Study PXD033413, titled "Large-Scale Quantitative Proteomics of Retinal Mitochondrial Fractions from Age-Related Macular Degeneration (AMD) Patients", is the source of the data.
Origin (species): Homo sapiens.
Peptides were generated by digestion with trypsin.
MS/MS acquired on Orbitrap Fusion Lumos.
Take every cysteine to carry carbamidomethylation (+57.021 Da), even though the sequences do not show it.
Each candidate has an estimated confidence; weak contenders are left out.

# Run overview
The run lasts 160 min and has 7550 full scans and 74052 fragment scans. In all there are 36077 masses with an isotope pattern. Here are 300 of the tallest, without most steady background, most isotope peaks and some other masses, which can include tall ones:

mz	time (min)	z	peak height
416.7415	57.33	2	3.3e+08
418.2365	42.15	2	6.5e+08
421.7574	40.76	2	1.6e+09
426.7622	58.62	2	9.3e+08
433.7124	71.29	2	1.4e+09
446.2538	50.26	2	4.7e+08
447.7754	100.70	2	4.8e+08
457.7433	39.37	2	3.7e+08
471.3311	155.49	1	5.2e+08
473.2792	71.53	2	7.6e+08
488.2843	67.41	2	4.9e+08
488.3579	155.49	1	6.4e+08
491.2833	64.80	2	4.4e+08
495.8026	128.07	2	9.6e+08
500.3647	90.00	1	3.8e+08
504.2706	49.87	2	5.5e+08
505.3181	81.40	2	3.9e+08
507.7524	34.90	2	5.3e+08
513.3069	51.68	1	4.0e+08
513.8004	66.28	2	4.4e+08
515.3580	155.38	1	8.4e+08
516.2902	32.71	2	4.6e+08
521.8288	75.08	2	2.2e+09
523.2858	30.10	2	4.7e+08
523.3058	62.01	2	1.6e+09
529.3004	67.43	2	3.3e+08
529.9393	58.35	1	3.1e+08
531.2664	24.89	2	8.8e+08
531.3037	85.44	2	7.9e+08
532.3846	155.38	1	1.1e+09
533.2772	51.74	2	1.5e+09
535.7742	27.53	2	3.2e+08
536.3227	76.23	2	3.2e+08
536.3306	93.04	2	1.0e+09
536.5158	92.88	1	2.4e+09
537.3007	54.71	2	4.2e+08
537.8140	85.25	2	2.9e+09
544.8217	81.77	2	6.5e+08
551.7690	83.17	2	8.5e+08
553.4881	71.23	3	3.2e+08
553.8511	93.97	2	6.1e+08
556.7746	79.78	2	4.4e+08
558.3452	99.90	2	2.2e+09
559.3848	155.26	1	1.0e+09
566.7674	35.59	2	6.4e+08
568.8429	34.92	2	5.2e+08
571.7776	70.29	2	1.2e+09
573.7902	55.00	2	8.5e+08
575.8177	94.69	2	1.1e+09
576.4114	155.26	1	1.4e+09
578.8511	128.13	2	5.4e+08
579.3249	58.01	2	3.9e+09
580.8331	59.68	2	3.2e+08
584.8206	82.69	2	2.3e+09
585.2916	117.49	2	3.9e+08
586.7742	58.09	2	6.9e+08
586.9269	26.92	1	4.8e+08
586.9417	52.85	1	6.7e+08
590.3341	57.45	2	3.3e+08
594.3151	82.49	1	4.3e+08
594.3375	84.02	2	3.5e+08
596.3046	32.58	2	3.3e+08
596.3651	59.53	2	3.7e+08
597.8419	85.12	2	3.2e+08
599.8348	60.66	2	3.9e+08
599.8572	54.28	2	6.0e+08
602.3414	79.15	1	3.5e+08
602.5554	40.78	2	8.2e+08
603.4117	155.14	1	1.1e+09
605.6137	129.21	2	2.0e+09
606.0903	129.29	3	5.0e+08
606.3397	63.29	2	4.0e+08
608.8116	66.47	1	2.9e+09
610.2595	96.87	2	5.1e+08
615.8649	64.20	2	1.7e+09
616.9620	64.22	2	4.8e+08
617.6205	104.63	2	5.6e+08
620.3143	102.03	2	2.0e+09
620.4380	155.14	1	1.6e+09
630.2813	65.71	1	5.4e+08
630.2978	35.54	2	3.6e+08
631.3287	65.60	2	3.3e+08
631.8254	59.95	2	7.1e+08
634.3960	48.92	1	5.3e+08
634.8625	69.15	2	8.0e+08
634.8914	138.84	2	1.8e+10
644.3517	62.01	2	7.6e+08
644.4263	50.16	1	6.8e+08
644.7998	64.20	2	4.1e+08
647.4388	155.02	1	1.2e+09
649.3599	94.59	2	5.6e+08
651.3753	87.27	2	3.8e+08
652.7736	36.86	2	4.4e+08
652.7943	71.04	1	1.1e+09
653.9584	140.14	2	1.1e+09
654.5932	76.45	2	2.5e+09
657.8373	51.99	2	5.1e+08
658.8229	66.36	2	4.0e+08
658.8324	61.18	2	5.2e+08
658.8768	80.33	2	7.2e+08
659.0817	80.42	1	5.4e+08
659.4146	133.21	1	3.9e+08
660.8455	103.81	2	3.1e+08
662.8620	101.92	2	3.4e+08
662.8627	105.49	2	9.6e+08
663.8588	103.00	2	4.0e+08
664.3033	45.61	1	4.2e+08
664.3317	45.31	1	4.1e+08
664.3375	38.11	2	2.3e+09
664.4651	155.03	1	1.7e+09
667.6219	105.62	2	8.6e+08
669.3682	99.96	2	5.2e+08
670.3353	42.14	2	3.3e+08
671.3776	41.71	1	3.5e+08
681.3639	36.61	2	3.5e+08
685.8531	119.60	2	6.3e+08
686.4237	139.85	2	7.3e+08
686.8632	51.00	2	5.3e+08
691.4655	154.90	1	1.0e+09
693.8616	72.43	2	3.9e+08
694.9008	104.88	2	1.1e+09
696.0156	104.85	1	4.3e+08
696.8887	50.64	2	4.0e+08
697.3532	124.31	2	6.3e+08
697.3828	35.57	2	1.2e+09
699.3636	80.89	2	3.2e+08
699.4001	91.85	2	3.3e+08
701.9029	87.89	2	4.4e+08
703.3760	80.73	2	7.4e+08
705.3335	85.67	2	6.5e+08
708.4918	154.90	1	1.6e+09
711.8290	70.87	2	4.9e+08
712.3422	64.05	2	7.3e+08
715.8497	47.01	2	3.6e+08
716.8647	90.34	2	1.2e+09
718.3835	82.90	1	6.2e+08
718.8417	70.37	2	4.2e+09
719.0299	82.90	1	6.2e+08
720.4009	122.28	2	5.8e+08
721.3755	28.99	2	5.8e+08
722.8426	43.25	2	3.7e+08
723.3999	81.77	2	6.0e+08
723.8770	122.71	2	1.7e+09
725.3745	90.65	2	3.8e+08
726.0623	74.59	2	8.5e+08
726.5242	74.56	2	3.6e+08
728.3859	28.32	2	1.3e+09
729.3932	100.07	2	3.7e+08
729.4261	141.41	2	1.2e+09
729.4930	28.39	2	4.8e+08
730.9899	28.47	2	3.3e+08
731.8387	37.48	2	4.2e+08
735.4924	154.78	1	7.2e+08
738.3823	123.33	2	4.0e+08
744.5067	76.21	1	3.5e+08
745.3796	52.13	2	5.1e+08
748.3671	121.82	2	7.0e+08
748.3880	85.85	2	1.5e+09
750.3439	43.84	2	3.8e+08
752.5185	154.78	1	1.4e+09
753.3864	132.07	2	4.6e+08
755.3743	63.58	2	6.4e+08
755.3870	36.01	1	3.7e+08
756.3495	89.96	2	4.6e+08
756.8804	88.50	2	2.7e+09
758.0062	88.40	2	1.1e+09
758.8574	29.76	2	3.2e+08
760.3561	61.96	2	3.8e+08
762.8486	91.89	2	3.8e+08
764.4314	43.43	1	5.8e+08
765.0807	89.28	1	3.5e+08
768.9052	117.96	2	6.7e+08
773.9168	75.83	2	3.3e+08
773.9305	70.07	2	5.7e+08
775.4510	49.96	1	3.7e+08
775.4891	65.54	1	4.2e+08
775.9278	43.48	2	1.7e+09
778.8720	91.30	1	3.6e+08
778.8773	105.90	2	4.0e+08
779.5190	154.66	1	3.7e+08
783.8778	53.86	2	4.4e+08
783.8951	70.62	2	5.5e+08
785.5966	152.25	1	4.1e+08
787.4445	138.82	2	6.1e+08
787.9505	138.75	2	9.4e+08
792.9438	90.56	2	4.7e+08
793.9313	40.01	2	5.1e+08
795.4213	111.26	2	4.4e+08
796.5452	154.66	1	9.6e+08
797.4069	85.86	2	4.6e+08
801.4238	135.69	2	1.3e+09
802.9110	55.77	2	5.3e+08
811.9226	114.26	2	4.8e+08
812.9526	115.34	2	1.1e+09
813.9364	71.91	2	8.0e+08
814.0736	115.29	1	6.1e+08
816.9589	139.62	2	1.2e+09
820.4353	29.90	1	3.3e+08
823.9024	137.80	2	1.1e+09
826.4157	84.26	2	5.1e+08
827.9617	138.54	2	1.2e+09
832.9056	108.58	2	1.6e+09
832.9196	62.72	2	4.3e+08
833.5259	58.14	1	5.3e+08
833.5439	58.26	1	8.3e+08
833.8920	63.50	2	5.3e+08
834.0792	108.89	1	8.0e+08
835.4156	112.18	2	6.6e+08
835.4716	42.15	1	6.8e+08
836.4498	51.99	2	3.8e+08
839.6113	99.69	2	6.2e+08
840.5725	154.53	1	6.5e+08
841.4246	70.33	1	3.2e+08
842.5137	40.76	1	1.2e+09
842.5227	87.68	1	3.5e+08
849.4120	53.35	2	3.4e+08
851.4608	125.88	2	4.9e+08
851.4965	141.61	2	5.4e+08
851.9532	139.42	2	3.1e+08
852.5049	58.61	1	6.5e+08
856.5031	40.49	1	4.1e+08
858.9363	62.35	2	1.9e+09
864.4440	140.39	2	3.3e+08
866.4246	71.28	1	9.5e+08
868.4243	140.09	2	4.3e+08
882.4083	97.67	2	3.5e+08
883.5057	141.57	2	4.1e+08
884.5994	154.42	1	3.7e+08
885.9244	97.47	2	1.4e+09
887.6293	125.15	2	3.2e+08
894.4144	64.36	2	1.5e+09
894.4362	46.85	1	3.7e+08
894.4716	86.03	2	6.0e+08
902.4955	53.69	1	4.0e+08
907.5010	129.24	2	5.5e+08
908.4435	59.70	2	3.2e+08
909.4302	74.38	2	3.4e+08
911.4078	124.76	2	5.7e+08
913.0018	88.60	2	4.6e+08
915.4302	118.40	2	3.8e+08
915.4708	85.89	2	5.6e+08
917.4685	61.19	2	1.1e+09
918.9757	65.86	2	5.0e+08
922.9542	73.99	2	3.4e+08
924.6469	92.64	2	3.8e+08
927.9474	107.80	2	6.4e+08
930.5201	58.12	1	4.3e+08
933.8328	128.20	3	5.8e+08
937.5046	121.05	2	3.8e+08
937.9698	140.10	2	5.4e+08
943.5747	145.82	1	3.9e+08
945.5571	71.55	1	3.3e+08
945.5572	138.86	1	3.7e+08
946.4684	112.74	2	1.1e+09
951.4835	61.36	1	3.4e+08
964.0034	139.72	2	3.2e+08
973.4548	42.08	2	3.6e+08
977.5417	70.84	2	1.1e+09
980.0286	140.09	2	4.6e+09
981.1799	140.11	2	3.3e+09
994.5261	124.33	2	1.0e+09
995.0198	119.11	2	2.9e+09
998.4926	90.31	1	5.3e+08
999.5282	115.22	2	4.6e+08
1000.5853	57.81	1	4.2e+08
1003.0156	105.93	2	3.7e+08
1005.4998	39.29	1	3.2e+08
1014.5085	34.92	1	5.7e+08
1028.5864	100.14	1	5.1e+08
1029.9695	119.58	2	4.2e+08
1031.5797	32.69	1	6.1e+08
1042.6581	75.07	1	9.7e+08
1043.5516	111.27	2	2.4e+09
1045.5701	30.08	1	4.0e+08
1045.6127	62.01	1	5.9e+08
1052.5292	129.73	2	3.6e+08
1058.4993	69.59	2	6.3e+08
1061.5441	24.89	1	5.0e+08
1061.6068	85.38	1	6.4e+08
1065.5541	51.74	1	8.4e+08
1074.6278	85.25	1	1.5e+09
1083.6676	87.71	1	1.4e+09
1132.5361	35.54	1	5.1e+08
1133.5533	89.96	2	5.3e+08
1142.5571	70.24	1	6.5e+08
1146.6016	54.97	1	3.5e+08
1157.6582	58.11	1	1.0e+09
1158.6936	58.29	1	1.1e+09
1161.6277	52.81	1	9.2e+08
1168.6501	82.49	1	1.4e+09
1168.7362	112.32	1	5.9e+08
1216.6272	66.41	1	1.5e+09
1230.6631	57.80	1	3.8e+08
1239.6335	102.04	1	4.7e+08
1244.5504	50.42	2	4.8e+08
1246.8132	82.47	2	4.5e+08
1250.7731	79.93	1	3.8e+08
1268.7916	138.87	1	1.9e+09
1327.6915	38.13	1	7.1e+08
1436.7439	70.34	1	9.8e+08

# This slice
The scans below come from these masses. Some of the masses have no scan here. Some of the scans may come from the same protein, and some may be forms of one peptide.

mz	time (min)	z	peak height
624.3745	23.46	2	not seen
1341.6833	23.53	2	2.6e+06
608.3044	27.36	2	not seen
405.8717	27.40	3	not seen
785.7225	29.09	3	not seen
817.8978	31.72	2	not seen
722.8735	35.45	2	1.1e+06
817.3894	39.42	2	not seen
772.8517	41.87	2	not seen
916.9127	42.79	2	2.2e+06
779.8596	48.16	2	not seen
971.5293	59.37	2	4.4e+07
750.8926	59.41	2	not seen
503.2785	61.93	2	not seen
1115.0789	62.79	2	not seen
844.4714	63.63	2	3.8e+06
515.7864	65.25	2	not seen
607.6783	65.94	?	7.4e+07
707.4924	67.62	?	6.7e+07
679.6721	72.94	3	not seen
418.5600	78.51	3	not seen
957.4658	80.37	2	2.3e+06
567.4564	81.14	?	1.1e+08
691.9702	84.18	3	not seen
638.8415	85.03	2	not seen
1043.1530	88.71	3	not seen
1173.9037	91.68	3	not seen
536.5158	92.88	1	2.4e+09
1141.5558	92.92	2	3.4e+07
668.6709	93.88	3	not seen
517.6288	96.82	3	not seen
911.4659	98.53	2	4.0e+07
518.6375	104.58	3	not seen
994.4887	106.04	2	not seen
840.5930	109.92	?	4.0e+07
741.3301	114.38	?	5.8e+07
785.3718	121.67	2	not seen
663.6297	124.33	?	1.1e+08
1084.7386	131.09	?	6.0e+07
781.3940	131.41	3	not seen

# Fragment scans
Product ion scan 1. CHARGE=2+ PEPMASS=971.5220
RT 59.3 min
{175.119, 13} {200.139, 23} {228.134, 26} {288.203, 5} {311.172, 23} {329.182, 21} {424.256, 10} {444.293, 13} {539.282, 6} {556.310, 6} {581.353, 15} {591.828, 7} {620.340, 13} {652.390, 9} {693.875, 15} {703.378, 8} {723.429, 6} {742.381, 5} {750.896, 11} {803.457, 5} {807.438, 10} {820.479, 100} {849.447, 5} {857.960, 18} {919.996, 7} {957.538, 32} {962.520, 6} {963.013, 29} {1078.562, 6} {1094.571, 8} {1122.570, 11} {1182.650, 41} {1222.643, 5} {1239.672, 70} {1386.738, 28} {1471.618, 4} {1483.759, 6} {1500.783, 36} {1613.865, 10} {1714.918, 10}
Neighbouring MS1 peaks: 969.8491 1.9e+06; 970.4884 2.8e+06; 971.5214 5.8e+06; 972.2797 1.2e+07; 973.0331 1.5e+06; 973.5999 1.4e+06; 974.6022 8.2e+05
Assigned peaks:
y1: 175.119
a2: 200.139
b2: 228.134
y2: 288.203
b3-H2O: 311.172
b3: 329.182
b4-H2O: 424.256
y4: 444.293
b5-NH3: 539.282
b5: 556.310
y5: 581.353
y11++: 591.828
y12++: 620.340
y6: 652.390
y13++: 693.875
b6: 703.378
y7: 723.429
y14++: 750.896
y8-NH3: 803.457
y15++: 807.438
y8: 820.479
y16-NH3++: 849.447
y16++: 857.960
y9: 957.538
precursor-H2O++: 962.520
precursor-NH3++: 963.013
a10: 1094.571
b10: 1122.570
y11: 1182.650
y12-NH3: 1222.643
y12: 1239.672
y13: 1386.738
y14-NH3: 1483.759
y14: 1500.783
y15: 1613.865
y16: 1714.918
Proposed sequence: NITLNFGPQHPAAHGVLR, 99%
From: NADH dehydrogenase [ubiquinone] iron-sulfur protein 2, mitochondrial (NDUFS2, O75306)

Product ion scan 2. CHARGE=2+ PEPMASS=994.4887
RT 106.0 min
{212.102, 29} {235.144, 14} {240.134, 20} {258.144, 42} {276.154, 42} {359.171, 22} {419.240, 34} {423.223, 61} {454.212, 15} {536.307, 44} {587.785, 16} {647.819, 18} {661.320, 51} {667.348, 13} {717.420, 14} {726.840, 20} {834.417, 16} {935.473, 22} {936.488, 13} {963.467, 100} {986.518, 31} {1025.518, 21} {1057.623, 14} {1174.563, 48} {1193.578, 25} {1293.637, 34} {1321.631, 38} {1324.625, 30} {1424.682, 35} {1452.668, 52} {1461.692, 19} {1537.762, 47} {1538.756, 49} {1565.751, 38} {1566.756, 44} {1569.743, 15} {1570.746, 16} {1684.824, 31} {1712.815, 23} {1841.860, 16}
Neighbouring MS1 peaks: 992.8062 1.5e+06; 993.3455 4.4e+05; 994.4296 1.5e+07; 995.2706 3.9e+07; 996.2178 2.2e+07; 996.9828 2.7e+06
Assigned peaks:
internal PN: 212.102
a2: 235.144
y2-H2O: 258.144
y2: 276.154
internal PNF: 359.171
b3: 419.240
y3: 423.223
y4: 536.307
b11++: 587.785
b12++: 661.320
y5: 667.348
b13++: 726.840
b8: 834.417
a9: 935.473
b9: 963.467
y8: 1025.518
b11: 1174.563
a12: 1293.637
b12: 1321.631
a13: 1424.682
b13: 1452.668
a14: 1537.762
a14 M+1: 1538.756
b14: 1565.751
b14 M+1: 1566.756
y14: 1569.743
y14 M+1: 1570.746
a15: 1684.824
b15: 1712.815
b16: 1841.860
Proposed sequence: YVRPGGGFEPNFMLFEK, 99%
From: Glutathione peroxidase 1 (GPX1, P07203)

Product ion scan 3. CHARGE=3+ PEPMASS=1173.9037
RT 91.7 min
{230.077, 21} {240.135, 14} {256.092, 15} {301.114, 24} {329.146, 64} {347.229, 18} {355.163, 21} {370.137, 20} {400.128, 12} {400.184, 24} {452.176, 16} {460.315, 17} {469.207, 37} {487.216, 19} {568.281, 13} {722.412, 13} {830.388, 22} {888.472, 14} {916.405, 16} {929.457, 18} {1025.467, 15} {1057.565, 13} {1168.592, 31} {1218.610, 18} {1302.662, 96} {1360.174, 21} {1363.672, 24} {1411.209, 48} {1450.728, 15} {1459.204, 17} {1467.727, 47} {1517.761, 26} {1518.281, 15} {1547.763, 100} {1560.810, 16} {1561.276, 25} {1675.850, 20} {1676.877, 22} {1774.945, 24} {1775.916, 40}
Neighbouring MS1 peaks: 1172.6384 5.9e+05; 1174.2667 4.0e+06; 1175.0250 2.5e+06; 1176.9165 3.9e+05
Assigned peaks:
internal ND: 230.077
internal NDA: 301.114
b3: 329.146
y3: 347.229
b4: 400.184
y4: 460.315
b5-H2O: 469.207
b5: 487.216
y6: 722.412
b9: 916.405
y24++: 1218.610
y26++: 1302.662
y27++: 1360.174
y13: 1363.672
y29-NH3++: 1459.204
y29++: 1467.727
y15: 1547.763
y16: 1675.850
Proposed sequence: VNDASVNTDPATSASTVDVKPSPSAAEADFDIVTK, 90%
From: Tax1-binding protein 1 (TAX1BP1, Q86VP1)

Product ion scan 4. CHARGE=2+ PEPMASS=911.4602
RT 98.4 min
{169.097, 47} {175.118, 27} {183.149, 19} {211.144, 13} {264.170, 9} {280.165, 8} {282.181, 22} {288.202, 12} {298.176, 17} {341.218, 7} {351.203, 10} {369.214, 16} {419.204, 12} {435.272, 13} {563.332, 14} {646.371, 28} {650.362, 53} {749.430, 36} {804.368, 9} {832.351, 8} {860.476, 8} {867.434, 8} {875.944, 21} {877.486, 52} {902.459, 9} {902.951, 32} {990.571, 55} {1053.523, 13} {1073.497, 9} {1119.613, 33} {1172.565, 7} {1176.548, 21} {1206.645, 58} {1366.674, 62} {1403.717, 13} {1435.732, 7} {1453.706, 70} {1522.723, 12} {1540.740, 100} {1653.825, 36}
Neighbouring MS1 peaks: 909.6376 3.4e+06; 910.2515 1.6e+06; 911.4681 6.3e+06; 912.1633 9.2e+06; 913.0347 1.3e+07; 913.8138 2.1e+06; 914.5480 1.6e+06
Assigned peaks:
b2: 169.097
y1: 175.118
internal PL-CO: 183.149
internal PL: 211.144
b3-H2O: 264.170
internal PLS-H2O: 280.165
b3: 282.181
y2: 288.202
internal PLS: 298.176
a4: 341.218
b4-H2O: 351.203
b4: 369.214
y3: 435.272
y4: 563.332
y5: 650.362
y6: 749.430
b8: 832.351
y15-NH3++: 867.434
y15++: 875.944
y7: 877.486
precursor-H2O++: 902.459
precursor-NH3++: 902.951
y8: 990.571
b10: 1073.497
y9: 1119.613
b11: 1172.565
y10: 1206.645
y11: 1366.674
y12: 1453.706
y13-H2O: 1522.723
y13: 1540.740
y14: 1653.825
Proposed sequence: APLSSCSELQVSQFIR, 99%
From: ATP-binding cassette sub-family A member 2 (ABCA2, Q9BZC7)

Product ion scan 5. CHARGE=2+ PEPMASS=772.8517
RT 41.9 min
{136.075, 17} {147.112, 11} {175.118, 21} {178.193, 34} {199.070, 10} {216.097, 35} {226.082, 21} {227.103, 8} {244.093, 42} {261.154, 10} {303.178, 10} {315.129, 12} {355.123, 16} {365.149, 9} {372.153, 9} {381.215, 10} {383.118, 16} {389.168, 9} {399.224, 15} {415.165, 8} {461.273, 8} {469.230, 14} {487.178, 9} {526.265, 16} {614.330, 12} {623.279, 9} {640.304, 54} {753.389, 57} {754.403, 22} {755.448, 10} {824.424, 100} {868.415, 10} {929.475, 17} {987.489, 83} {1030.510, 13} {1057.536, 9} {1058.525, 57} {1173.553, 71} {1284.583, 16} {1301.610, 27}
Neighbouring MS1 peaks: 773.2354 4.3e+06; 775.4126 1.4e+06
Assigned peaks:
Imm-Y: 136.075
y1: 175.118
a2: 216.097
b2-H2O: 226.082
b2: 244.093
internal QDA: 315.129
b3-NH3: 355.123
b3: 372.153
b4: 487.178
y4: 526.265
y5-NH3: 623.279
y5: 640.304
y6: 753.389
y7: 824.424
y8: 987.489
y9: 1058.525
y10: 1173.553
y11-NH3: 1284.583
y11: 1301.610
Proposed sequence: NEQDAYAINSYTR, 99%
From: Acetyl-CoA acetyltransferase, mitochondrial (ACAT1, P24752)

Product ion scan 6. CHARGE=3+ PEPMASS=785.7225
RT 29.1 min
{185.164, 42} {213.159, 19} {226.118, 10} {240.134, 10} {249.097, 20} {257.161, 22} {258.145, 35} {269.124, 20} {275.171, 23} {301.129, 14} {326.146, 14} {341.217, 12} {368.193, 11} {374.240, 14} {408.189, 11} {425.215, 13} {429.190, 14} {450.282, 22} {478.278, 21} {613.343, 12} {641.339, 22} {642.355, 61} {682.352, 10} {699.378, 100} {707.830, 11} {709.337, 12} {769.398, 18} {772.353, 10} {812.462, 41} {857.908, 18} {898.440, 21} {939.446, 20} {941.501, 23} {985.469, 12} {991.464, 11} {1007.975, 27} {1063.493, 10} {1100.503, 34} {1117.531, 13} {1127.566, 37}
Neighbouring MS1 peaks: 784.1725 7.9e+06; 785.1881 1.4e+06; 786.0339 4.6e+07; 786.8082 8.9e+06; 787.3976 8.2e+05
Assigned peaks:
a2: 185.164
b2: 213.159
y2-H2O: 257.161
y2-NH3: 258.145
internal PGN: 269.124
y2: 275.171
internal HY: 301.129
internal GPGN: 326.146
b3: 341.217
internal PGNV: 368.193
y3: 374.240
internal QHY: 429.190
a4: 450.282
b4: 478.278
a5: 613.343
b5: 641.339
y6: 642.355
y7-NH3: 682.352
y7: 699.378
b12++: 707.830
b6: 769.398
b13++: 772.353
y8: 812.462
y16++: 857.908
b7: 898.440
y17++: 939.446
y9: 941.501
b8: 985.469
b18++: 991.464
y18++: 1007.975
y19-NH3++: 1063.493
b9: 1100.503
y11: 1127.566
Proposed sequence: VLQHYQESDKGEELGPGNVQK, 99%
From: Mitochondrial carrier homolog 2 (MTCH2, Q9Y6C9)

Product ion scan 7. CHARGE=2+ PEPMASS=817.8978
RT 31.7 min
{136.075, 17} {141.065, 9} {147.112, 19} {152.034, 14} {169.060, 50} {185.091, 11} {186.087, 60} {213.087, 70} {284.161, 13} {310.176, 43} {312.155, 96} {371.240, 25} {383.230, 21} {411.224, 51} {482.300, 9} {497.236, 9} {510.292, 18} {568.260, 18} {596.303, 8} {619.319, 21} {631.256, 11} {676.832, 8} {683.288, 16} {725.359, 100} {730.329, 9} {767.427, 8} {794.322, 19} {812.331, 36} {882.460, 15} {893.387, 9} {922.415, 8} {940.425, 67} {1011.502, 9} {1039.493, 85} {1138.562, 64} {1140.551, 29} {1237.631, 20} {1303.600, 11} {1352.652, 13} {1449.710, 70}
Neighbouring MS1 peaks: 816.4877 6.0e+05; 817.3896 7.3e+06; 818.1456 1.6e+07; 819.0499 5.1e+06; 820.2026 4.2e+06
Assigned peaks:
Imm-Y: 136.075
y1: 147.112
b2-NH3: 169.060
internal PD-CO: 185.091
b2: 186.087
internal PD: 213.087
y2: 310.176
internal PDV: 312.155
internal PDVV: 411.224
b5: 497.236
internal PDVVV: 510.292
y4: 568.260
b6: 596.303
y10++: 619.319
y11++: 676.832
y5: 683.288
y12++: 725.359
y6-H2O: 794.322
y6: 812.331
y7-H2O: 922.415
y7: 940.425
y8: 1039.493
y9: 1138.562
y10: 1237.631
y11: 1352.652
y12: 1449.710
Proposed sequence: GQPDVVVKEDEEYK, 99%
From: Acetyl-CoA acetyltransferase, mitochondrial (ACAT1, P24752)

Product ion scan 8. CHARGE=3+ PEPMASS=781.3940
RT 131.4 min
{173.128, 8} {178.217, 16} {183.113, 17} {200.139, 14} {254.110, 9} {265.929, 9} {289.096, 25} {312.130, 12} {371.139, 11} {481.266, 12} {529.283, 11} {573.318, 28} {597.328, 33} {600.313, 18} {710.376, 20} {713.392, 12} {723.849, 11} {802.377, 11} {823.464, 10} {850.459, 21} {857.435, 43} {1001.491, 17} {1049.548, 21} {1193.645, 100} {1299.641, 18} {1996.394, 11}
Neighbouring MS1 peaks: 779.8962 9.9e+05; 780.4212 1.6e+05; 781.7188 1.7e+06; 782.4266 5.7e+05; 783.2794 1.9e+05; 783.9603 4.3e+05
Assigned peaks:
a2: 200.139
y3-NH3: 312.130
b3-NH3: 371.139
y5: 529.283
y6: 600.313
y7: 713.392
y13++: 723.849
y8: 850.459
y16++: 857.435
y10: 1049.548
y12: 1299.641
Proposed sequence: QVCQLPGLFSYAQHIASID[Dehydrated]GR, 30%; or QVCQLPGLFSYAQHIAS[Dehydrated]IDGR, 5%
These differ only in where the modification sits.
From: Mitochondrial carrier homolog 2 (MTCH2, Q9Y6C9), if the peptide is right

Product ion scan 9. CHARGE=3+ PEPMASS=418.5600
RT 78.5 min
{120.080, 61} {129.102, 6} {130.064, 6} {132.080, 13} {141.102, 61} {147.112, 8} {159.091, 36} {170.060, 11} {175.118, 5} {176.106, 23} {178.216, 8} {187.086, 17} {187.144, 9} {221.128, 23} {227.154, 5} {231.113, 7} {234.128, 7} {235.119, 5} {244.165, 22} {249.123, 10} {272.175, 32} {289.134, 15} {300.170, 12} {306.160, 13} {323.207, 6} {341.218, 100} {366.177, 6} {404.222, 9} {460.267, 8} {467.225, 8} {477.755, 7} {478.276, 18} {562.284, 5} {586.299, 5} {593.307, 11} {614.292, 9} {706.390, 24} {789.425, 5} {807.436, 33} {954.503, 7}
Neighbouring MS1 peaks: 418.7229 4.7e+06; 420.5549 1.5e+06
Assigned peaks:
Imm-F: 120.080
y1-H2O: 129.102
y1: 147.112
Imm-W: 159.091
internal FT-CO: 221.128
internal FT-H2O: 231.113
internal HP: 235.119
y2: 244.165
internal FT: 249.123
a2: 272.175
b2: 300.170
y3-H2O: 323.207
y3: 341.218
internal LDH: 366.177
y7++: 404.222
y4-H2O: 460.267
internal TLDH: 467.225
y8++: 477.755
y4: 478.276
y9-NH3++: 562.284
y5: 593.307
y6: 706.390
y7-H2O: 789.425
y7: 807.436
y8: 954.503
Proposed sequence: LWFTLDHPPK, 99%
From: NADH-cytochrome b5 reductase 1 (CYB5R1, Q9UHQ9)

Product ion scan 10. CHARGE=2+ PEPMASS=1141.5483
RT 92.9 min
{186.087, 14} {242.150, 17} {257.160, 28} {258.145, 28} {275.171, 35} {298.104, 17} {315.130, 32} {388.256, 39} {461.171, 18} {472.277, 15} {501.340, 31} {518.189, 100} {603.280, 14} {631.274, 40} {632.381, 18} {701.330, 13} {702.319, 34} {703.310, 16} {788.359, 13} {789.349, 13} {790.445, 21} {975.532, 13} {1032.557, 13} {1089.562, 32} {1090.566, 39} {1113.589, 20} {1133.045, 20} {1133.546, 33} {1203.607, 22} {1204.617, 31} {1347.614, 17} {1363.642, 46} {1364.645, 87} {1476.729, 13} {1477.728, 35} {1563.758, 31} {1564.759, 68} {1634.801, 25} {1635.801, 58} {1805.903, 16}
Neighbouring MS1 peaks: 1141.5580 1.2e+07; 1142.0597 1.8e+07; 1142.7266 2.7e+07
Assigned peaks:
b2: 186.087
internal IQ: 242.150
y2-H2O: 257.160
y2-NH3: 258.145
y2: 275.171
b3-NH3: 298.104
b3: 315.130
y3: 388.256
b4-NH3: 461.171
y4: 501.340
b5-NH3: 518.189
b6-NH3: 631.274
y5: 632.381
b7-H2O: 701.330
b7-NH3: 702.319
b8-H2O: 788.359
b8-NH3: 789.349
y7: 790.445
y10: 975.532
y11: 1032.557
y12: 1089.562
y12 M+1: 1090.566
precursor-NH3++: 1133.045
precursor-NH3++ M+1: 1133.546
y13: 1203.607
y13 M+1: 1204.617
y14: 1363.642
y15: 1476.729
y16: 1563.758
y17: 1634.801
Proposed sequence: QGEYGLASICNGGGGASAMLIQK, 99%
From: Acetyl-CoA acetyltransferase, mitochondrial (ACAT1, P24752)

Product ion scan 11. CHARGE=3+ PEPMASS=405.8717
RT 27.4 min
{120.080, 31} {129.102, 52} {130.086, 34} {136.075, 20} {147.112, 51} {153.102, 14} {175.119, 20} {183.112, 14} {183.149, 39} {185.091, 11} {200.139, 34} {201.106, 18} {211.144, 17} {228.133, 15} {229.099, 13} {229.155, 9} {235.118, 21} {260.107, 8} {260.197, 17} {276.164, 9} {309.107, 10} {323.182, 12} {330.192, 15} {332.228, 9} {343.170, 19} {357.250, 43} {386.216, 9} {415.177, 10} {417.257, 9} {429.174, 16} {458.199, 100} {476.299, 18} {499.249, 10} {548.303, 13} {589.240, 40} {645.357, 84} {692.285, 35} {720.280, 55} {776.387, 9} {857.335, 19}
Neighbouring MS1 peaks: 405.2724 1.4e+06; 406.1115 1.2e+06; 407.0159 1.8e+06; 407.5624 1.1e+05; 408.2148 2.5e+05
Assigned peaks:
y1-H2O: 129.102
y1-NH3: 130.086
y1: 147.112
a2: 200.139
b2: 228.133
y6++: 323.182
y3: 332.228
internal PSEGK: 499.249
y5: 548.303
y6: 645.357
y7: 776.387
Proposed sequence: NLDPMPSEGKK, 99%
From: Glucose-6-phosphate exchanger SLC37A4 (SLC37A4, O43826)

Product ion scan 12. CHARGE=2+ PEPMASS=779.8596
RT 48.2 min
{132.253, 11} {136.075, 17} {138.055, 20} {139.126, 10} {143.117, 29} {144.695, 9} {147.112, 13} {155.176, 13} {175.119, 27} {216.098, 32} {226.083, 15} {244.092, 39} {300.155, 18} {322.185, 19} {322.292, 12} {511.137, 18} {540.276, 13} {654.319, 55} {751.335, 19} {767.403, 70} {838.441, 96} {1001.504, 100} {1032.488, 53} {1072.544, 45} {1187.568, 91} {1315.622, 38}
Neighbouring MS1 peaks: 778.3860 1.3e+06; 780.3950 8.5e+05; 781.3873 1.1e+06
Assigned peaks:
Imm-Y: 136.075
a2: 216.098
b2-H2O: 226.083
b2: 244.092
y4: 540.276
y5: 654.319
y6: 767.403
y7: 838.441
y8: 1001.504
y9: 1072.544
y10: 1187.568
y11: 1315.622
Proposed sequence: NEQDAYAINSYTR[Methyl], 35%
From: Acetyl-CoA acetyltransferase, mitochondrial (ACAT1, P24752), if the peptide is right

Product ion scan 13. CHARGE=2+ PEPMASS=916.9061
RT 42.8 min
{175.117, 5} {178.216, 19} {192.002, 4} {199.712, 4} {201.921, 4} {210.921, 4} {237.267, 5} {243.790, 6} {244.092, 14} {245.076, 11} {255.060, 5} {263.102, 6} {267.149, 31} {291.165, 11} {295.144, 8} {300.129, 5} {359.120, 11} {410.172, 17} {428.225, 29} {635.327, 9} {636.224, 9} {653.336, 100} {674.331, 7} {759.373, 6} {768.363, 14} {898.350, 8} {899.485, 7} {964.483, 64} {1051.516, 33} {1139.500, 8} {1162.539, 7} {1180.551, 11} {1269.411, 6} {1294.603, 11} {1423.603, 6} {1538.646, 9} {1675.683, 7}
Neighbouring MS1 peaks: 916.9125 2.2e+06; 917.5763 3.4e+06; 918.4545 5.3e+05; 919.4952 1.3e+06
Assigned peaks:
internal EN: 244.092
internal DE: 245.076
internal FD: 263.102
a2: 267.149
y3: 291.165
b2: 295.144
internal DEN: 359.120
b3: 410.172
y4: 428.225
y6-H2O: 635.327
b5-NH3: 636.224
y6: 653.336
y7: 768.363
y9: 964.483
y10: 1051.516
y11-H2O: 1162.539
y11: 1180.551
y12: 1294.603
Proposed sequence: FFDENESPVDPQHGSK, 99%
From: Protein GOLM2 (GOLM2, Q6P4E1)

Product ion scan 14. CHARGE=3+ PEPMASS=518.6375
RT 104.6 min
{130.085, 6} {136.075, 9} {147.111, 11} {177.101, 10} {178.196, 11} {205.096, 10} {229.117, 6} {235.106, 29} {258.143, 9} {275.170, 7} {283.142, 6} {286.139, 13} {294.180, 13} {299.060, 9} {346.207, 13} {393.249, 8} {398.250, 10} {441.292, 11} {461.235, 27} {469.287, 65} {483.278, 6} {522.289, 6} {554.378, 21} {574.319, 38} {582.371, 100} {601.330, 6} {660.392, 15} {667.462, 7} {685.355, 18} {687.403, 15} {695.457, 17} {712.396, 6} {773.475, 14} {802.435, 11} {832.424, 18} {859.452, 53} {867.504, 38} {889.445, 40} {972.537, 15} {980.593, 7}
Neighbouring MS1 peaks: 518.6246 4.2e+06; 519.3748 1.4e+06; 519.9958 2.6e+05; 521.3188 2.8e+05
Assigned peaks:
y1-NH3: 130.085
y1: 147.111
internal DL: 229.117
y2-NH3: 258.143
y2: 275.170
internal LGD: 286.139
y3: 346.207
b3: 398.250
a4: 441.292
y4: 461.235
b4: 469.287
a5: 554.378
y5: 574.319
b5: 582.371
a6: 667.462
y6: 687.403
b6: 695.457
y7: 802.435
y8: 859.452
b8: 867.504
y9: 972.537
b9: 980.593
Proposed sequence: RLQALLGDLLDAQK, 99%
From: ATP-binding cassette sub-family A member 2 (ABCA2, Q9BZC7)
Another precursor seems to contribute: FGFYEVFK (2+, m/z 518.76): b2 205.096, y2 294.180, y3 393.249, y4 522.289, y5 685.355, y6 832.424, y7 889.445

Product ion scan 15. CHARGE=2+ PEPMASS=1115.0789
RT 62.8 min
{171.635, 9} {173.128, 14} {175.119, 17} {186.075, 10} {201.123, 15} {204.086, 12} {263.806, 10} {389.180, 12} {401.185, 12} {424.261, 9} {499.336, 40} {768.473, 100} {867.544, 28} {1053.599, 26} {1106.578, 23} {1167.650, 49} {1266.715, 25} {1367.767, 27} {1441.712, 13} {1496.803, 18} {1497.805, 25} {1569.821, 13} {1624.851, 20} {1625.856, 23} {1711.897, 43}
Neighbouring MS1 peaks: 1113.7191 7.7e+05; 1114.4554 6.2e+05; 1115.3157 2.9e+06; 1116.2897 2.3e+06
Assigned peaks:
a2: 173.128
y1: 175.119
b2: 201.123
b4-H2O: 401.185
y4: 499.336
y7: 768.473
y8: 867.544
y10: 1053.599
precursor-NH3++: 1106.578
y11: 1167.650
y12: 1266.715
y13: 1367.767
y14: 1496.803
y14 M+1: 1497.805
y16: 1624.851
y16 M+1: 1625.856
y17: 1711.897
Proposed sequence: SLMSVSGAETVNGEVPATPVKR, 99%
From: RELT-like protein 1 (RELL1, Q8IUW5)

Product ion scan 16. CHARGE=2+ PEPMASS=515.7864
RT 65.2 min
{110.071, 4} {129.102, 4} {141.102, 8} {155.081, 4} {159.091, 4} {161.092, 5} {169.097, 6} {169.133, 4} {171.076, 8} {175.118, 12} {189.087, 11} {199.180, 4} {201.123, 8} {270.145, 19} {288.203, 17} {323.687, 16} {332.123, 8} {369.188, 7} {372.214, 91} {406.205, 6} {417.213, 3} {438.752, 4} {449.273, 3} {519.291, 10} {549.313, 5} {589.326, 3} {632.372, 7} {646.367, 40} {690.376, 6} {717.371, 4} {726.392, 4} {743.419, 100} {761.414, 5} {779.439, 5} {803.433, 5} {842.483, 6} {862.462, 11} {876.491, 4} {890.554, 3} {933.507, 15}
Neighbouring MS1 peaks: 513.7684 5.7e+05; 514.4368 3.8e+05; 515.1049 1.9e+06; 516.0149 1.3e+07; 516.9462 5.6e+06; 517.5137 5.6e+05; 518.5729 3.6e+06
Assigned peaks:
a2: 161.092
b2-H2O: 171.076
y1: 175.118
b2: 189.087
b3-H2O: 270.145
y2: 288.203
y5++: 323.687
y6++: 372.214
y4: 549.313
y5: 646.367
y6-NH3: 726.392
y6: 743.419
y7: 842.483
Proposed sequence: TSVPPFNLR, 99%
From: Carbonic anhydrase 14 (CA14, Q9ULX7)

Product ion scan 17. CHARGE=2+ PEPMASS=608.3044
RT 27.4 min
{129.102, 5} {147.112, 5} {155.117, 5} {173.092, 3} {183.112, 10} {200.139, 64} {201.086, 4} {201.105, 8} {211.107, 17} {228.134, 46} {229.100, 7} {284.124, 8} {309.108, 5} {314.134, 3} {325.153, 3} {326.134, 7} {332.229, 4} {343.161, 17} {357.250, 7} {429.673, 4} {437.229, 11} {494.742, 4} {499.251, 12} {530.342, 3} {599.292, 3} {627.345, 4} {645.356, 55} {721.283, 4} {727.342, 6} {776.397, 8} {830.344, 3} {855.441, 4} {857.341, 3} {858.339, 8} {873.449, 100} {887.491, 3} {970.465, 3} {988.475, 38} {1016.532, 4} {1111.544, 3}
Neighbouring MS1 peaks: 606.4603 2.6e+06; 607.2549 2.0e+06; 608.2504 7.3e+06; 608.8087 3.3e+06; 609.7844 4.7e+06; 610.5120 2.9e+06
The same neutral mass as scan 11, in a different charge state and at about the same time. Shared peaks include scan 11's b2, y1, y3, y6 and y7.
Assigned peaks:
y1-H2O: 129.102
y1: 147.112
a2: 200.139
internal PM-CO: 201.105
b2-NH3: 211.107
b2: 228.134
internal PM: 229.100
internal PSE: 314.134
b3-H2O: 325.153
b3-NH3: 326.134
y3: 332.229
b3: 343.161
y8++: 437.229
y9++: 494.742
internal PSEGK: 499.251
y6-H2O: 627.345
y6: 645.356
y7: 776.397
y8-H2O: 855.441
y8: 873.449
y9-H2O: 970.465
y9: 988.475
Proposed sequence: NLDPMPSEGKK, 99%
From: Glucose-6-phosphate exchanger SLC37A4 (SLC37A4, O43826)

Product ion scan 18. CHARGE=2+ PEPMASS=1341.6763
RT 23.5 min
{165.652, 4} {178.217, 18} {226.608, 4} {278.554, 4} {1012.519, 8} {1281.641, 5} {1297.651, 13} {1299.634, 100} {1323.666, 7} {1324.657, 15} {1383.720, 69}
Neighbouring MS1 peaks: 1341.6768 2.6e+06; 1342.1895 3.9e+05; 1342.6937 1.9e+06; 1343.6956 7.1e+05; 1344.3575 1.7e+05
Assigned peaks:
y23-NH3++: 1297.651
b12: 1299.634
y12: 1383.720
Proposed sequence: AALDDQDKVQSQLSMAEAVLREHK, 60%
From: FYVE and coiled-coil domain-containing protein 1 (FYCO1, Q9BQS8), if the peptide is right

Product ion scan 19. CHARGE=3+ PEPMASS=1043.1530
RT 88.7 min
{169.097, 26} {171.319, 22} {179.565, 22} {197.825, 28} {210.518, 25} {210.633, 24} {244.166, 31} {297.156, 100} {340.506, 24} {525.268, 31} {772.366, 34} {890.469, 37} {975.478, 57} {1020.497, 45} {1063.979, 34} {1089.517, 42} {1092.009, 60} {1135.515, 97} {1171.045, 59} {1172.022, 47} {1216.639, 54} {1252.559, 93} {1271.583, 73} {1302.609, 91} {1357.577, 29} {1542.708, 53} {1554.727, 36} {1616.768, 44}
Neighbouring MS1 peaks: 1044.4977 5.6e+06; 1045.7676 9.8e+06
Assigned peaks:
internal PAQ: 297.156
b5: 525.268
y19++: 1092.009
y20++: 1135.515
y21++: 1171.045
y22++: 1252.559
y10: 1271.583
y13: 1542.708
Proposed sequence: LDPAQVYASGPNAWDTAVHDASEEYKHR, 90%
From: Transmembrane protein 222 (TMEM222, Q9H0R3)

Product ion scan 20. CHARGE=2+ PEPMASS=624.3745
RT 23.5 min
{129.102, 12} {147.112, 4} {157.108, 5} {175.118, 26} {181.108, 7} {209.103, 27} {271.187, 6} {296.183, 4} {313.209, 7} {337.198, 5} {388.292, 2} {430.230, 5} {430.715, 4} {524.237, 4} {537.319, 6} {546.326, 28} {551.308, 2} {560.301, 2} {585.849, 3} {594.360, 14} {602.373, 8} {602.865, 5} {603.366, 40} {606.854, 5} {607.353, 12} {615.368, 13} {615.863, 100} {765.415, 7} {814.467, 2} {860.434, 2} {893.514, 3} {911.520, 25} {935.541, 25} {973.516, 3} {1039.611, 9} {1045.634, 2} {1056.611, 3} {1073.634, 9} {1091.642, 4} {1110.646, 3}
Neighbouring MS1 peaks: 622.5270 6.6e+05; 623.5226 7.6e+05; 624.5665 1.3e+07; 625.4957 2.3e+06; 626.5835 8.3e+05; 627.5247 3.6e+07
Assigned peaks:
y1-H2O: 157.108
y1: 175.118
b2-NH3: 296.183
b2: 313.209
b10++: 537.319
y10++: 546.326
precursor-H2O++: 615.368
precursor-NH3++: 615.863
y9: 935.541
a10: 1045.634
b10-NH3: 1056.611
b10: 1073.634
y10: 1091.642
Proposed sequence: RRPIATAGLHR, 90%
From: NADH dehydrogenase [ubiquinone] 1 subunit C2 (NDUFC2, O95298) (or a close relative)

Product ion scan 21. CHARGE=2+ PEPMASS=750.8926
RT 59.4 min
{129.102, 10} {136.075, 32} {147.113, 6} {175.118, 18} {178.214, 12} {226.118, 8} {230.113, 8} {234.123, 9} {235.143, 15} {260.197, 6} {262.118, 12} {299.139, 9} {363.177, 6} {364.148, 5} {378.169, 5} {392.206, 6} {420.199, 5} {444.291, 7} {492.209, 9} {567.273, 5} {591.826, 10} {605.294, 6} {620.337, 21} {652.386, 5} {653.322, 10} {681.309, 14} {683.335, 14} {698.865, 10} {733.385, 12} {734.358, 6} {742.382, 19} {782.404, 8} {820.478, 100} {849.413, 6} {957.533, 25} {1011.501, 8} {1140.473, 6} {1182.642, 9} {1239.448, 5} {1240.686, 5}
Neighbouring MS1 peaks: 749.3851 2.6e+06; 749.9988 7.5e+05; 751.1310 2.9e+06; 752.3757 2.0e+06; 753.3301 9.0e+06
Against scan 1, the neutral mass is about 441.26 Da lighter. Shared peaks include scan 1's y1, y4, y6, y8, y9, y11, y11++ and y12++. Shifted by that mass: scan 1's b6 to 262.118 (b2 here), b10 to 681.309 (b6 here).
Assigned peaks:
y1: 175.118
internal PQ: 226.118
a2: 234.123
b2: 262.118
internal PQH: 363.177
internal GPQH: 420.199
y4: 444.291
y11++: 591.826
y12++: 620.337
y6: 652.386
b6: 681.309
precursor-NH3++: 742.382
y8: 820.478
y9: 957.533
y11: 1182.642
Proposed sequence: NFGPQHPAAHGVLR, 99%
From: NADH dehydrogenase [ubiquinone] iron-sulfur protein 2, mitochondrial (NDUFS2, O75306)

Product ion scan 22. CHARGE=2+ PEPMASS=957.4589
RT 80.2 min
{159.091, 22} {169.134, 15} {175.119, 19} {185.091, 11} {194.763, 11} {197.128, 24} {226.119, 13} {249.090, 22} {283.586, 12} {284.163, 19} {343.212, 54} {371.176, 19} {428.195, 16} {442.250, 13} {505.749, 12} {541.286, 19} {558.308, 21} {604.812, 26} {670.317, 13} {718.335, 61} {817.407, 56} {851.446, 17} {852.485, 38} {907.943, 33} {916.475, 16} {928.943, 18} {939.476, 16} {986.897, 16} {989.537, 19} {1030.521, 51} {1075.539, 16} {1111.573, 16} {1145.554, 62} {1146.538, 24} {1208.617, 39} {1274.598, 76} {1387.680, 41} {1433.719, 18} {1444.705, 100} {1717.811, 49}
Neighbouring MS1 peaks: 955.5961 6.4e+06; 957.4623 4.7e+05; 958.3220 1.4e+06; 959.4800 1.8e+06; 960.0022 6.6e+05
Assigned peaks:
Imm-W: 159.091
a2: 169.134
y1: 175.119
b2: 197.128
internal QP: 226.119
b3: 284.163
y3: 343.212
internal PSW: 371.176
internal PSWG: 428.195
y5-NH3: 541.286
y5: 558.308
y6: 718.335
y7: 817.407
y16++: 907.943
y8: 916.475
y9: 1030.521
y10: 1145.554
y11: 1274.598
y12: 1387.680
y13: 1444.705
y15: 1717.811
Proposed sequence: VPSWGLEDNVVCSQPAR, 99%
From: Tax1-binding protein 1 (TAX1BP1, Q86VP1)

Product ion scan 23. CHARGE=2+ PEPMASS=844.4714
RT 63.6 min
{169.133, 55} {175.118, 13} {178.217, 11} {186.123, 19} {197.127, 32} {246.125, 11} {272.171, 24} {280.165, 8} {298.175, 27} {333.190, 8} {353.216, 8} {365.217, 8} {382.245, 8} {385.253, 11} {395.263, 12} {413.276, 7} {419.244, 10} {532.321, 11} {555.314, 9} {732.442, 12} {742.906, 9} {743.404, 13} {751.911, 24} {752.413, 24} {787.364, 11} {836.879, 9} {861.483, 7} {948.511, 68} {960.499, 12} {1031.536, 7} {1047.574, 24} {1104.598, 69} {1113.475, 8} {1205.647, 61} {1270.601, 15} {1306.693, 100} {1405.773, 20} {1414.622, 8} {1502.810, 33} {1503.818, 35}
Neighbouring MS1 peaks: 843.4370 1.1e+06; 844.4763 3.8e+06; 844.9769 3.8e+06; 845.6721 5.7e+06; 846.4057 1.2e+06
Assigned peaks:
internal PV-CO: 169.133
y1: 175.118
b2: 186.123
internal PV: 197.127
y2: 272.171
internal PVT-H2O: 280.165
internal PVT: 298.175
b4-NH3: 365.217
b4: 382.245
y3: 385.253
y4: 532.321
internal PVTTGV: 555.314
y6: 732.442
y14-H2O++: 742.906
y14-NH3++: 743.404
y14++: 751.911
y14++ M+1: 752.413
y7: 861.483
y8: 948.511
y9: 1047.574
y10: 1104.598
y11: 1205.647
y12: 1306.693
y13: 1405.773
y14: 1502.810
y14 M+1: 1503.818
Proposed sequence: GKPVTTGVSETVFLPR, 99%
From: HLA class II histocompatibility antigen, DR alpha chain (HLA-DRA, P01903)

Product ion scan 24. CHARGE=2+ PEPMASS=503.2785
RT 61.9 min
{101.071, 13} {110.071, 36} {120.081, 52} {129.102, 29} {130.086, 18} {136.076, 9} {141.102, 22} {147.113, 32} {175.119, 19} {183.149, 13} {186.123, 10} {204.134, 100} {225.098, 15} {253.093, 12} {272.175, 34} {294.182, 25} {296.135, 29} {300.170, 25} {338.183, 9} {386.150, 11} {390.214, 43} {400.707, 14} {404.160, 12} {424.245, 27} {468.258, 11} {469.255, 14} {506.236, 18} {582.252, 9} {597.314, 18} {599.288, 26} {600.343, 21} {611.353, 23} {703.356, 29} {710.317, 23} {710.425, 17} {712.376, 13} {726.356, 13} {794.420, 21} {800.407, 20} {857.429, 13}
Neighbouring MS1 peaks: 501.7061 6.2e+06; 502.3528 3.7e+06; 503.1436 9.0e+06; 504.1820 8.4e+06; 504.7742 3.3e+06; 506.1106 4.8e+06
Assigned peaks:
Imm-H: 110.071
Imm-F: 120.081
y1-H2O: 129.102
y1-NH3: 130.086
y1: 147.113
y2: 294.182
b3: 296.135
y7++: 424.245
b6: 599.288
y5: 611.353
y6: 710.425
b7: 712.376
Proposed sequence: TGHVGFIFK, 99%
From: Syntenin-1 (SDCBP, O00560)

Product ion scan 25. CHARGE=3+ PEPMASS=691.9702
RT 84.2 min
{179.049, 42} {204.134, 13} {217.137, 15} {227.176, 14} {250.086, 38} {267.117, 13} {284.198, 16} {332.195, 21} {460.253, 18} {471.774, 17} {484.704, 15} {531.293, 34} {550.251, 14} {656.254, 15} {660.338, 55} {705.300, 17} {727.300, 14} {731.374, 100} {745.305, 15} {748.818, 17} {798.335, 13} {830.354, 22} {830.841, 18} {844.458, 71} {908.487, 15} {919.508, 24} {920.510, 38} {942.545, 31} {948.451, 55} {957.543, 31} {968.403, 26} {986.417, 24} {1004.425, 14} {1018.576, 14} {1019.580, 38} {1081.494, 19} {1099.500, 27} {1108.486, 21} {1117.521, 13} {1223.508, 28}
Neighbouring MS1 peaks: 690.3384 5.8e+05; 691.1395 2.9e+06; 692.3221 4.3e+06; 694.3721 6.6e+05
Assigned peaks:
b3: 284.198
y10++: 705.300
y11++: 748.818
y12++: 830.354
y7: 948.451
y8: 1108.486
y9: 1223.508
Proposed sequence: GLIMYSWDCPMEQCKR, 90%
From: Lymphocyte function-associated antigen 3 (CD58, P19256)
Another precursor seems to contribute: EGTQEEAASTLLLAEAQQGK (3+, m/z 692.01): y3 332.195, y5 531.293, y6 660.338, y7 731.374, b7 745.305, y8 844.458, y9 957.543, b10 1004.425, b11 1117.521

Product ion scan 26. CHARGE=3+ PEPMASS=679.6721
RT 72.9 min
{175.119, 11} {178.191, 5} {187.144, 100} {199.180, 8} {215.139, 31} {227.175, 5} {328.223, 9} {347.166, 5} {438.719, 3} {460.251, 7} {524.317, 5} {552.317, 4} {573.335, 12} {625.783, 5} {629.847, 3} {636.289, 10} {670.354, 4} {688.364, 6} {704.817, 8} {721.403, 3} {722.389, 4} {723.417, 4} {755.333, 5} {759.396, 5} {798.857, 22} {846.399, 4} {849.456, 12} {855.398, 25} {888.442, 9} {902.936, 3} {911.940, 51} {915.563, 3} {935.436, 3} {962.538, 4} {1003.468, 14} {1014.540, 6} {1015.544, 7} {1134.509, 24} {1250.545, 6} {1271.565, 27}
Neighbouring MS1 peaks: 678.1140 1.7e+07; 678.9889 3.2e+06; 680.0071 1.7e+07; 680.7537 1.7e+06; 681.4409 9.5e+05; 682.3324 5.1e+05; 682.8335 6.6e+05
Assigned peaks:
y1: 175.119
a2: 187.144
internal IL-CO: 199.180
b2: 215.139
internal IL: 227.175
b3: 328.223
y3: 347.166
y4: 460.251
y5: 573.335
y11++: 636.289
y6-H2O: 670.354
y6: 688.364
y12++: 704.817
y13++: 755.333
y7: 759.396
y14++: 798.857
y15-H2O++: 846.399
y15++: 855.398
y8: 888.442
y16-H2O++: 902.936
y16++: 911.940
y9: 1003.468
y10: 1134.509
y11: 1271.565
Proposed sequence: TILLSTHHMDEADLLGDR, 99%
From: ATP-binding cassette sub-family A member 2 (ABCA2, Q9BZC7)

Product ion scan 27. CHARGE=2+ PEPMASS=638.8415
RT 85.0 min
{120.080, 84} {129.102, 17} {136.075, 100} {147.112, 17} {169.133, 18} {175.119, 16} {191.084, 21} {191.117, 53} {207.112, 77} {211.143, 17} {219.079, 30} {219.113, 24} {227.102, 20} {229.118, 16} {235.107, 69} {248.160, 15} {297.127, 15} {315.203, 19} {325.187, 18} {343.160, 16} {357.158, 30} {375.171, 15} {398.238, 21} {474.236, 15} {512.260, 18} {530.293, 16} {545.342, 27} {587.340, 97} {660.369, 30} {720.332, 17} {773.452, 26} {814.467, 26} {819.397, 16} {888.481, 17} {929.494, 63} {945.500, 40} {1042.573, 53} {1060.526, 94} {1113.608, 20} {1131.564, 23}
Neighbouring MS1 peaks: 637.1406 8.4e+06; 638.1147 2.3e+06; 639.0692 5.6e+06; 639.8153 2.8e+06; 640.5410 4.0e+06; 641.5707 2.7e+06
Assigned peaks:
y1-H2O: 129.102
Imm-Y: 136.075
y1: 147.112
a2: 207.112
internal LP: 211.143
internal PE: 227.102
internal LD: 229.118
b2: 235.107
y2: 248.160
internal NLP: 325.187
internal LDN: 343.160
y5: 587.340
y7: 814.467
y8: 929.494
y9: 1042.573
y10: 1113.608
Proposed sequence: YALDNLPELTK, 99%
From: Leucine-rich repeat neuronal protein 1 (LRRN1, Q6UXK5)
Another precursor seems to contribute: FADGDLDAVLSR (2+, m/z 639.82): y1 175.119, b2 219.113, y5 545.342, y6 660.369, y7 773.452, y8 888.481, y9 945.500, y10 1060.526, y11 1131.564

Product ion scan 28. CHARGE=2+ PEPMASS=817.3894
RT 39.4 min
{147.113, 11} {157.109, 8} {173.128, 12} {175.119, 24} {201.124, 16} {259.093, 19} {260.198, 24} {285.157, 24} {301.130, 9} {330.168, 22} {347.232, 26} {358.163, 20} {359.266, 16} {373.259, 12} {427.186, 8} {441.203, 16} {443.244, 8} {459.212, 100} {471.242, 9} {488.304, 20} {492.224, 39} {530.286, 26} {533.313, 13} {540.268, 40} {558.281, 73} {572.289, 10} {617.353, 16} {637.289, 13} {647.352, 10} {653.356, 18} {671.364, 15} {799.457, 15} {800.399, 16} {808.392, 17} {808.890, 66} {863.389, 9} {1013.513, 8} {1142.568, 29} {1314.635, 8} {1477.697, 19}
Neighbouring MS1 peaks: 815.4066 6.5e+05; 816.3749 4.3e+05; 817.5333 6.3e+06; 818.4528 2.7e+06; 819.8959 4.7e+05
Assigned peaks:
y1-H2O: 157.109
y1: 175.119
b4: 492.224
b10++: 637.289
precursor-H2O++: 808.392
precursor-NH3++: 808.890
b7: 863.389
y8: 1013.513
y9: 1142.568
y11: 1314.635
y12: 1477.697
Proposed sequence: RYGDEELHLCVSR, 99%
From: Insulin receptor (INSR, P06213)

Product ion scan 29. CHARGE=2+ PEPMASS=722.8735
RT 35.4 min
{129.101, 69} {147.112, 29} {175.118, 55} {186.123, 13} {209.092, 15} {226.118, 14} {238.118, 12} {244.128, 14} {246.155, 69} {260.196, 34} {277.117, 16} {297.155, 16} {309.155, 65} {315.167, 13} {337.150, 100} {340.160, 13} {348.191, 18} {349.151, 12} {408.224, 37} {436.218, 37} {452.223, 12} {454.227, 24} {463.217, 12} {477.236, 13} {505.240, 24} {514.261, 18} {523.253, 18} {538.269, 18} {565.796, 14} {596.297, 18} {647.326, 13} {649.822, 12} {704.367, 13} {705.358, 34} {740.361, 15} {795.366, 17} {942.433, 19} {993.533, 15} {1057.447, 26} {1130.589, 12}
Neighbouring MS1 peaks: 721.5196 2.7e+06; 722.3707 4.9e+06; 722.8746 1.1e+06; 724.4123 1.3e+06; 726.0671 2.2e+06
Assigned peaks:
y1-H2O: 129.101
y1: 147.112
b2: 186.123
y2: 260.196
b3-H2O: 297.155
b3: 315.167
b4: 452.223
y9++: 565.796
b11++: 649.822
b7: 795.366
b8: 942.433
y8: 993.533
b9: 1057.447
y9: 1130.589
Proposed sequence: GKEHDDIFDKLK, 99%
From: Dynamin-like GTPase OPA1, mitochondrial (OPA1, O60313)

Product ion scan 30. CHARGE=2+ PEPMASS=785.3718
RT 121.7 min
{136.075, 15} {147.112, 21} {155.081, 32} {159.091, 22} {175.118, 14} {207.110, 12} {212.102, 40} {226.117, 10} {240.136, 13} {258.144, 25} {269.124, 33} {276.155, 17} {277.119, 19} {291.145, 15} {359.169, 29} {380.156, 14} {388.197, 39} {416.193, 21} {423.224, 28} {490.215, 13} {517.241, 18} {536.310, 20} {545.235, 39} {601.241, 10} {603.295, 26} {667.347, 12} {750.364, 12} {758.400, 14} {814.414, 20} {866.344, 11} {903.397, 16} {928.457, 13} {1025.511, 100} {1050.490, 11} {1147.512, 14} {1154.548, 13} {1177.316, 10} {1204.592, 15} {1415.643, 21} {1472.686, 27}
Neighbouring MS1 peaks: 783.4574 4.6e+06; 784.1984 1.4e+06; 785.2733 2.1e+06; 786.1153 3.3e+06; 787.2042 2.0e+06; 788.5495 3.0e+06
Relative to scan 2, this peptide measures about 418.23 Da lighter. Shared peaks include that scan's y2, y3, y4, y5 and y8. Moved by the same mass: that scan's b8 to 416.193 (b5 here), b9 to 545.235 (b6 here), b12 to 903.397 (b9 here), b14 to 1147.512 (b11 here).
Assigned peaks:
y1: 147.112
b2: 155.081
b3: 212.102
y2-H2O: 258.144
b4: 269.124
y2: 276.155
internal FE: 277.119
internal PNF: 359.169
a5: 388.197
b5: 416.193
y3: 423.224
a6: 517.241
y4: 536.310
b6: 545.235
internal PNFML: 603.295
y5: 667.347
internal PNFMLF: 750.364
y6: 814.414
b9: 903.397
y7: 928.457
y8: 1025.511
b11: 1147.512
y9: 1154.548
y13: 1472.686
Proposed sequence: PGGGFEPNFMLFEK, 99%
From: Glutathione peroxidase 1 (GPX1, P07203)

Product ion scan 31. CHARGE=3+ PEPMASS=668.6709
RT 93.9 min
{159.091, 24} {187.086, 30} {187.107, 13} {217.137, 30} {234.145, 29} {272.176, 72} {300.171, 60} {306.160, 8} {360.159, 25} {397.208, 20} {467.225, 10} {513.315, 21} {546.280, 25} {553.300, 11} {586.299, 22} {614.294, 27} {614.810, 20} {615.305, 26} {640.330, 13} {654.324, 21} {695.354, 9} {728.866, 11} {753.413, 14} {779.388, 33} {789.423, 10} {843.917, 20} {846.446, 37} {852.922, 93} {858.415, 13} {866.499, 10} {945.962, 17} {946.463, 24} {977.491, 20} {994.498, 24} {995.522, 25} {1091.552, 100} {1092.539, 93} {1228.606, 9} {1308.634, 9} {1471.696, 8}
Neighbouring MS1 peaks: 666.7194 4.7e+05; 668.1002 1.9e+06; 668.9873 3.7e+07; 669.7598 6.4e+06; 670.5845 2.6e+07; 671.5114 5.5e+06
Compared with scan 9, this peptide measures about 750.33 Da heavier. Shared peaks include scan 9's b2. Shifted by that mass, divided by the ion's charge: that scan's y2 to 994.498 (y8 here), y3 to 1091.552 (y9 here), y4 to 1228.606 (y10 here), y7++ to 779.388 (y13++ here), y8++ to 852.922 (y14++ here).
Assigned peaks:
Imm-W: 159.091
y2: 234.145
a2: 272.176
b2: 300.171
y3: 397.208
internal TLDH: 467.225
y9++: 546.280
y10++: 614.810
y5: 654.324
internal PPKDWA: 695.354
y12++: 728.866
y13++: 779.388
y14-H2O++: 843.917
y14++: 852.922
y15++: 945.962
y15++ M+1: 946.463
y8: 994.498
y9: 1091.552
y10: 1228.606
Proposed sequence: LWFTLDHPPKDWAYSK, 99%
From: NADH-cytochrome b5 reductase 1 (CYB5R1, Q9UHQ9)

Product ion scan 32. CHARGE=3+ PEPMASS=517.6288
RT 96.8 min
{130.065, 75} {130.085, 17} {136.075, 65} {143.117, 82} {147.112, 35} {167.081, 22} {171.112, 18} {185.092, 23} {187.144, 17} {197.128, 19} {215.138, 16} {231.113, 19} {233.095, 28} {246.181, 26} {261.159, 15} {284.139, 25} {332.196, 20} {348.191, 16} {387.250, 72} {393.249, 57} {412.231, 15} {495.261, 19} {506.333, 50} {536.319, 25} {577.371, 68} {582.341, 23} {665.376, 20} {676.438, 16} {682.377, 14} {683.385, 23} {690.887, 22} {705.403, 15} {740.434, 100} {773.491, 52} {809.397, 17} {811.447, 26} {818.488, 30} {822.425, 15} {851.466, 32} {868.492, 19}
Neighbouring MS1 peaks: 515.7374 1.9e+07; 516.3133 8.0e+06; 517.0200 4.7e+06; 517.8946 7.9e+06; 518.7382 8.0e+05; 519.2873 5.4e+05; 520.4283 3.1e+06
Assigned peaks:
y1-NH3: 130.085
Imm-Y: 136.075
a2: 143.117
y1: 147.112
b2: 171.112
y3++: 197.128
y2: 246.181
internal IF: 261.159
internal PW: 284.139
internal AIF: 332.196
internal YAI: 348.191
y3: 393.249
internal KPW: 412.231
internal YAIF: 495.261
y4: 506.333
y5: 577.371
b5: 582.341
b6-H2O: 665.376
y11-NH3++: 682.377
b6: 683.385
y11++: 690.887
y6: 740.434
b7: 811.447
y7-NH3: 851.466
y7: 868.492
Proposed sequence: GLKPWTQYAIFVK, 99%
From: Insulin receptor (INSR, P06213)

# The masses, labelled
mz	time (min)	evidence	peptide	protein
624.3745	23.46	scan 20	RRPIATAGLHR	NDUFC2 (or a close relative)
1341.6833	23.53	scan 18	AALDDQDKVQSQLSMAEAVLREHK (uncertain)	FYCO1, if the peptide is right
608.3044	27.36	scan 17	NLDPMPSEGKK	SLC37A4
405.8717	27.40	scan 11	NLDPMPSEGKK	SLC37A4
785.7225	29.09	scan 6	VLQHYQESDKGEELGPGNVQK	MTCH2
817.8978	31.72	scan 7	GQPDVVVKEDEEYK	ACAT1
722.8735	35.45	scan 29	GKEHDDIFDKLK	OPA1
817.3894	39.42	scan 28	RYGDEELHLCVSR	INSR
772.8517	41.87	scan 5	NEQDAYAINSYTR	ACAT1
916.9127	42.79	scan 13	FFDENESPVDPQHGSK	GOLM2
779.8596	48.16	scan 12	NEQDAYAINSYTR[Methyl] (only a guess)	ACAT1, if the peptide is right
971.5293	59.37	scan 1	NITLNFGPQHPAAHGVLR	NDUFS2
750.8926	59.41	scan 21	NFGPQHPAAHGVLR	NDUFS2
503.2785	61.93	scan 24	TGHVGFIFK	SDCBP
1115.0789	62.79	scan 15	SLMSVSGAETVNGEVPATPVKR	RELL1
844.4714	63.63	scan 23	GKPVTTGVSETVFLPR	HLA-DRA
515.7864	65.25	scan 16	TSVPPFNLR	CA14
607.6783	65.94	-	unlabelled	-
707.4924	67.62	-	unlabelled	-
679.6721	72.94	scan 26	TILLSTHHMDEADLLGDR	ABCA2
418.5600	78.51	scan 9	LWFTLDHPPK	CYB5R1
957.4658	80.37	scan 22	VPSWGLEDNVVCSQPAR	TAX1BP1
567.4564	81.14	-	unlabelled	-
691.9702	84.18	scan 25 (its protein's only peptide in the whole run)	GLIMYSWDCPMEQCKR	CD58 (rests on one peptide)
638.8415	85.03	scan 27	YALDNLPELTK	LRRN1
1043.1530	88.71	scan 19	LDPAQVYASGPNAWDTAVHDASEEYKHR	TMEM222
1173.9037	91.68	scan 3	VNDASVNTDPATSASTVDVKPSPSAAEADFDIVTK	TAX1BP1
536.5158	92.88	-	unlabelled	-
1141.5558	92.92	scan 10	QGEYGLASICNGGGGASAMLIQK	ACAT1
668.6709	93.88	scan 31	LWFTLDHPPKDWAYSK	CYB5R1
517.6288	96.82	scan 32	GLKPWTQYAIFVK	INSR
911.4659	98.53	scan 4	APLSSCSELQVSQFIR	ABCA2
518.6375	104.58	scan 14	RLQALLGDLLDAQK	ABCA2
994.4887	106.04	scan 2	YVRPGGGFEPNFMLFEK	GPX1
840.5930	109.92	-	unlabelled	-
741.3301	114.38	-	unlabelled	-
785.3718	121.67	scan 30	PGGGFEPNFMLFEK	GPX1
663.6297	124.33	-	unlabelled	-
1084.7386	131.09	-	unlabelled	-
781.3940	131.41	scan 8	QVCQLPGLFSYAQHIASID[Dehydrated]GR (only a guess)	MTCH2, if the peptide is right

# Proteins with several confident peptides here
- Scans 1 and 21: 2 peptides of NADH dehydrogenase [ubiquinone] iron-sulfur protein 2, mitochondrial (NDUFS2, O75306). These scans cover residues 79-96 of its 463 residues.
- Scans 2 and 30: 2 peptides of Glutathione peroxidase 1 (GPX1, P07203). These scans cover residues 98-114 of its 203 residues.
- Scans 3 and 22: 2 peptides of Tax1-binding protein 1 (TAX1BP1, Q86VP1). These scans cover residues 487-521 and 664-680 of its 789 residues.
- Scans 4, 14 and 26: 3 peptides of ATP-binding cassette sub-family A member 2 (ABCA2, Q9BZC7). These scans cover residues 318-331, 1173-1190 and 1243-1258 of its 2435 residues.
- Scans 5, 7 and 10: 3 peptides of Acetyl-CoA acetyltransferase, mitochondrial (ACAT1, P24752). These scans cover residues 209-221, 244-257 and 404-426 of its 427 residues. Scan 12 may belong here too.
- Scans 9 and 31: 2 peptides of NADH-cytochrome b5 reductase 1 (CYB5R1, Q9UHQ9). These scans cover residues 239-254 of its 305 residues.
- Scans 28 and 32: 2 peptides of Insulin receptor (INSR, P06213). These scans cover residues 582-594 and 890-902 of its 1382 residues.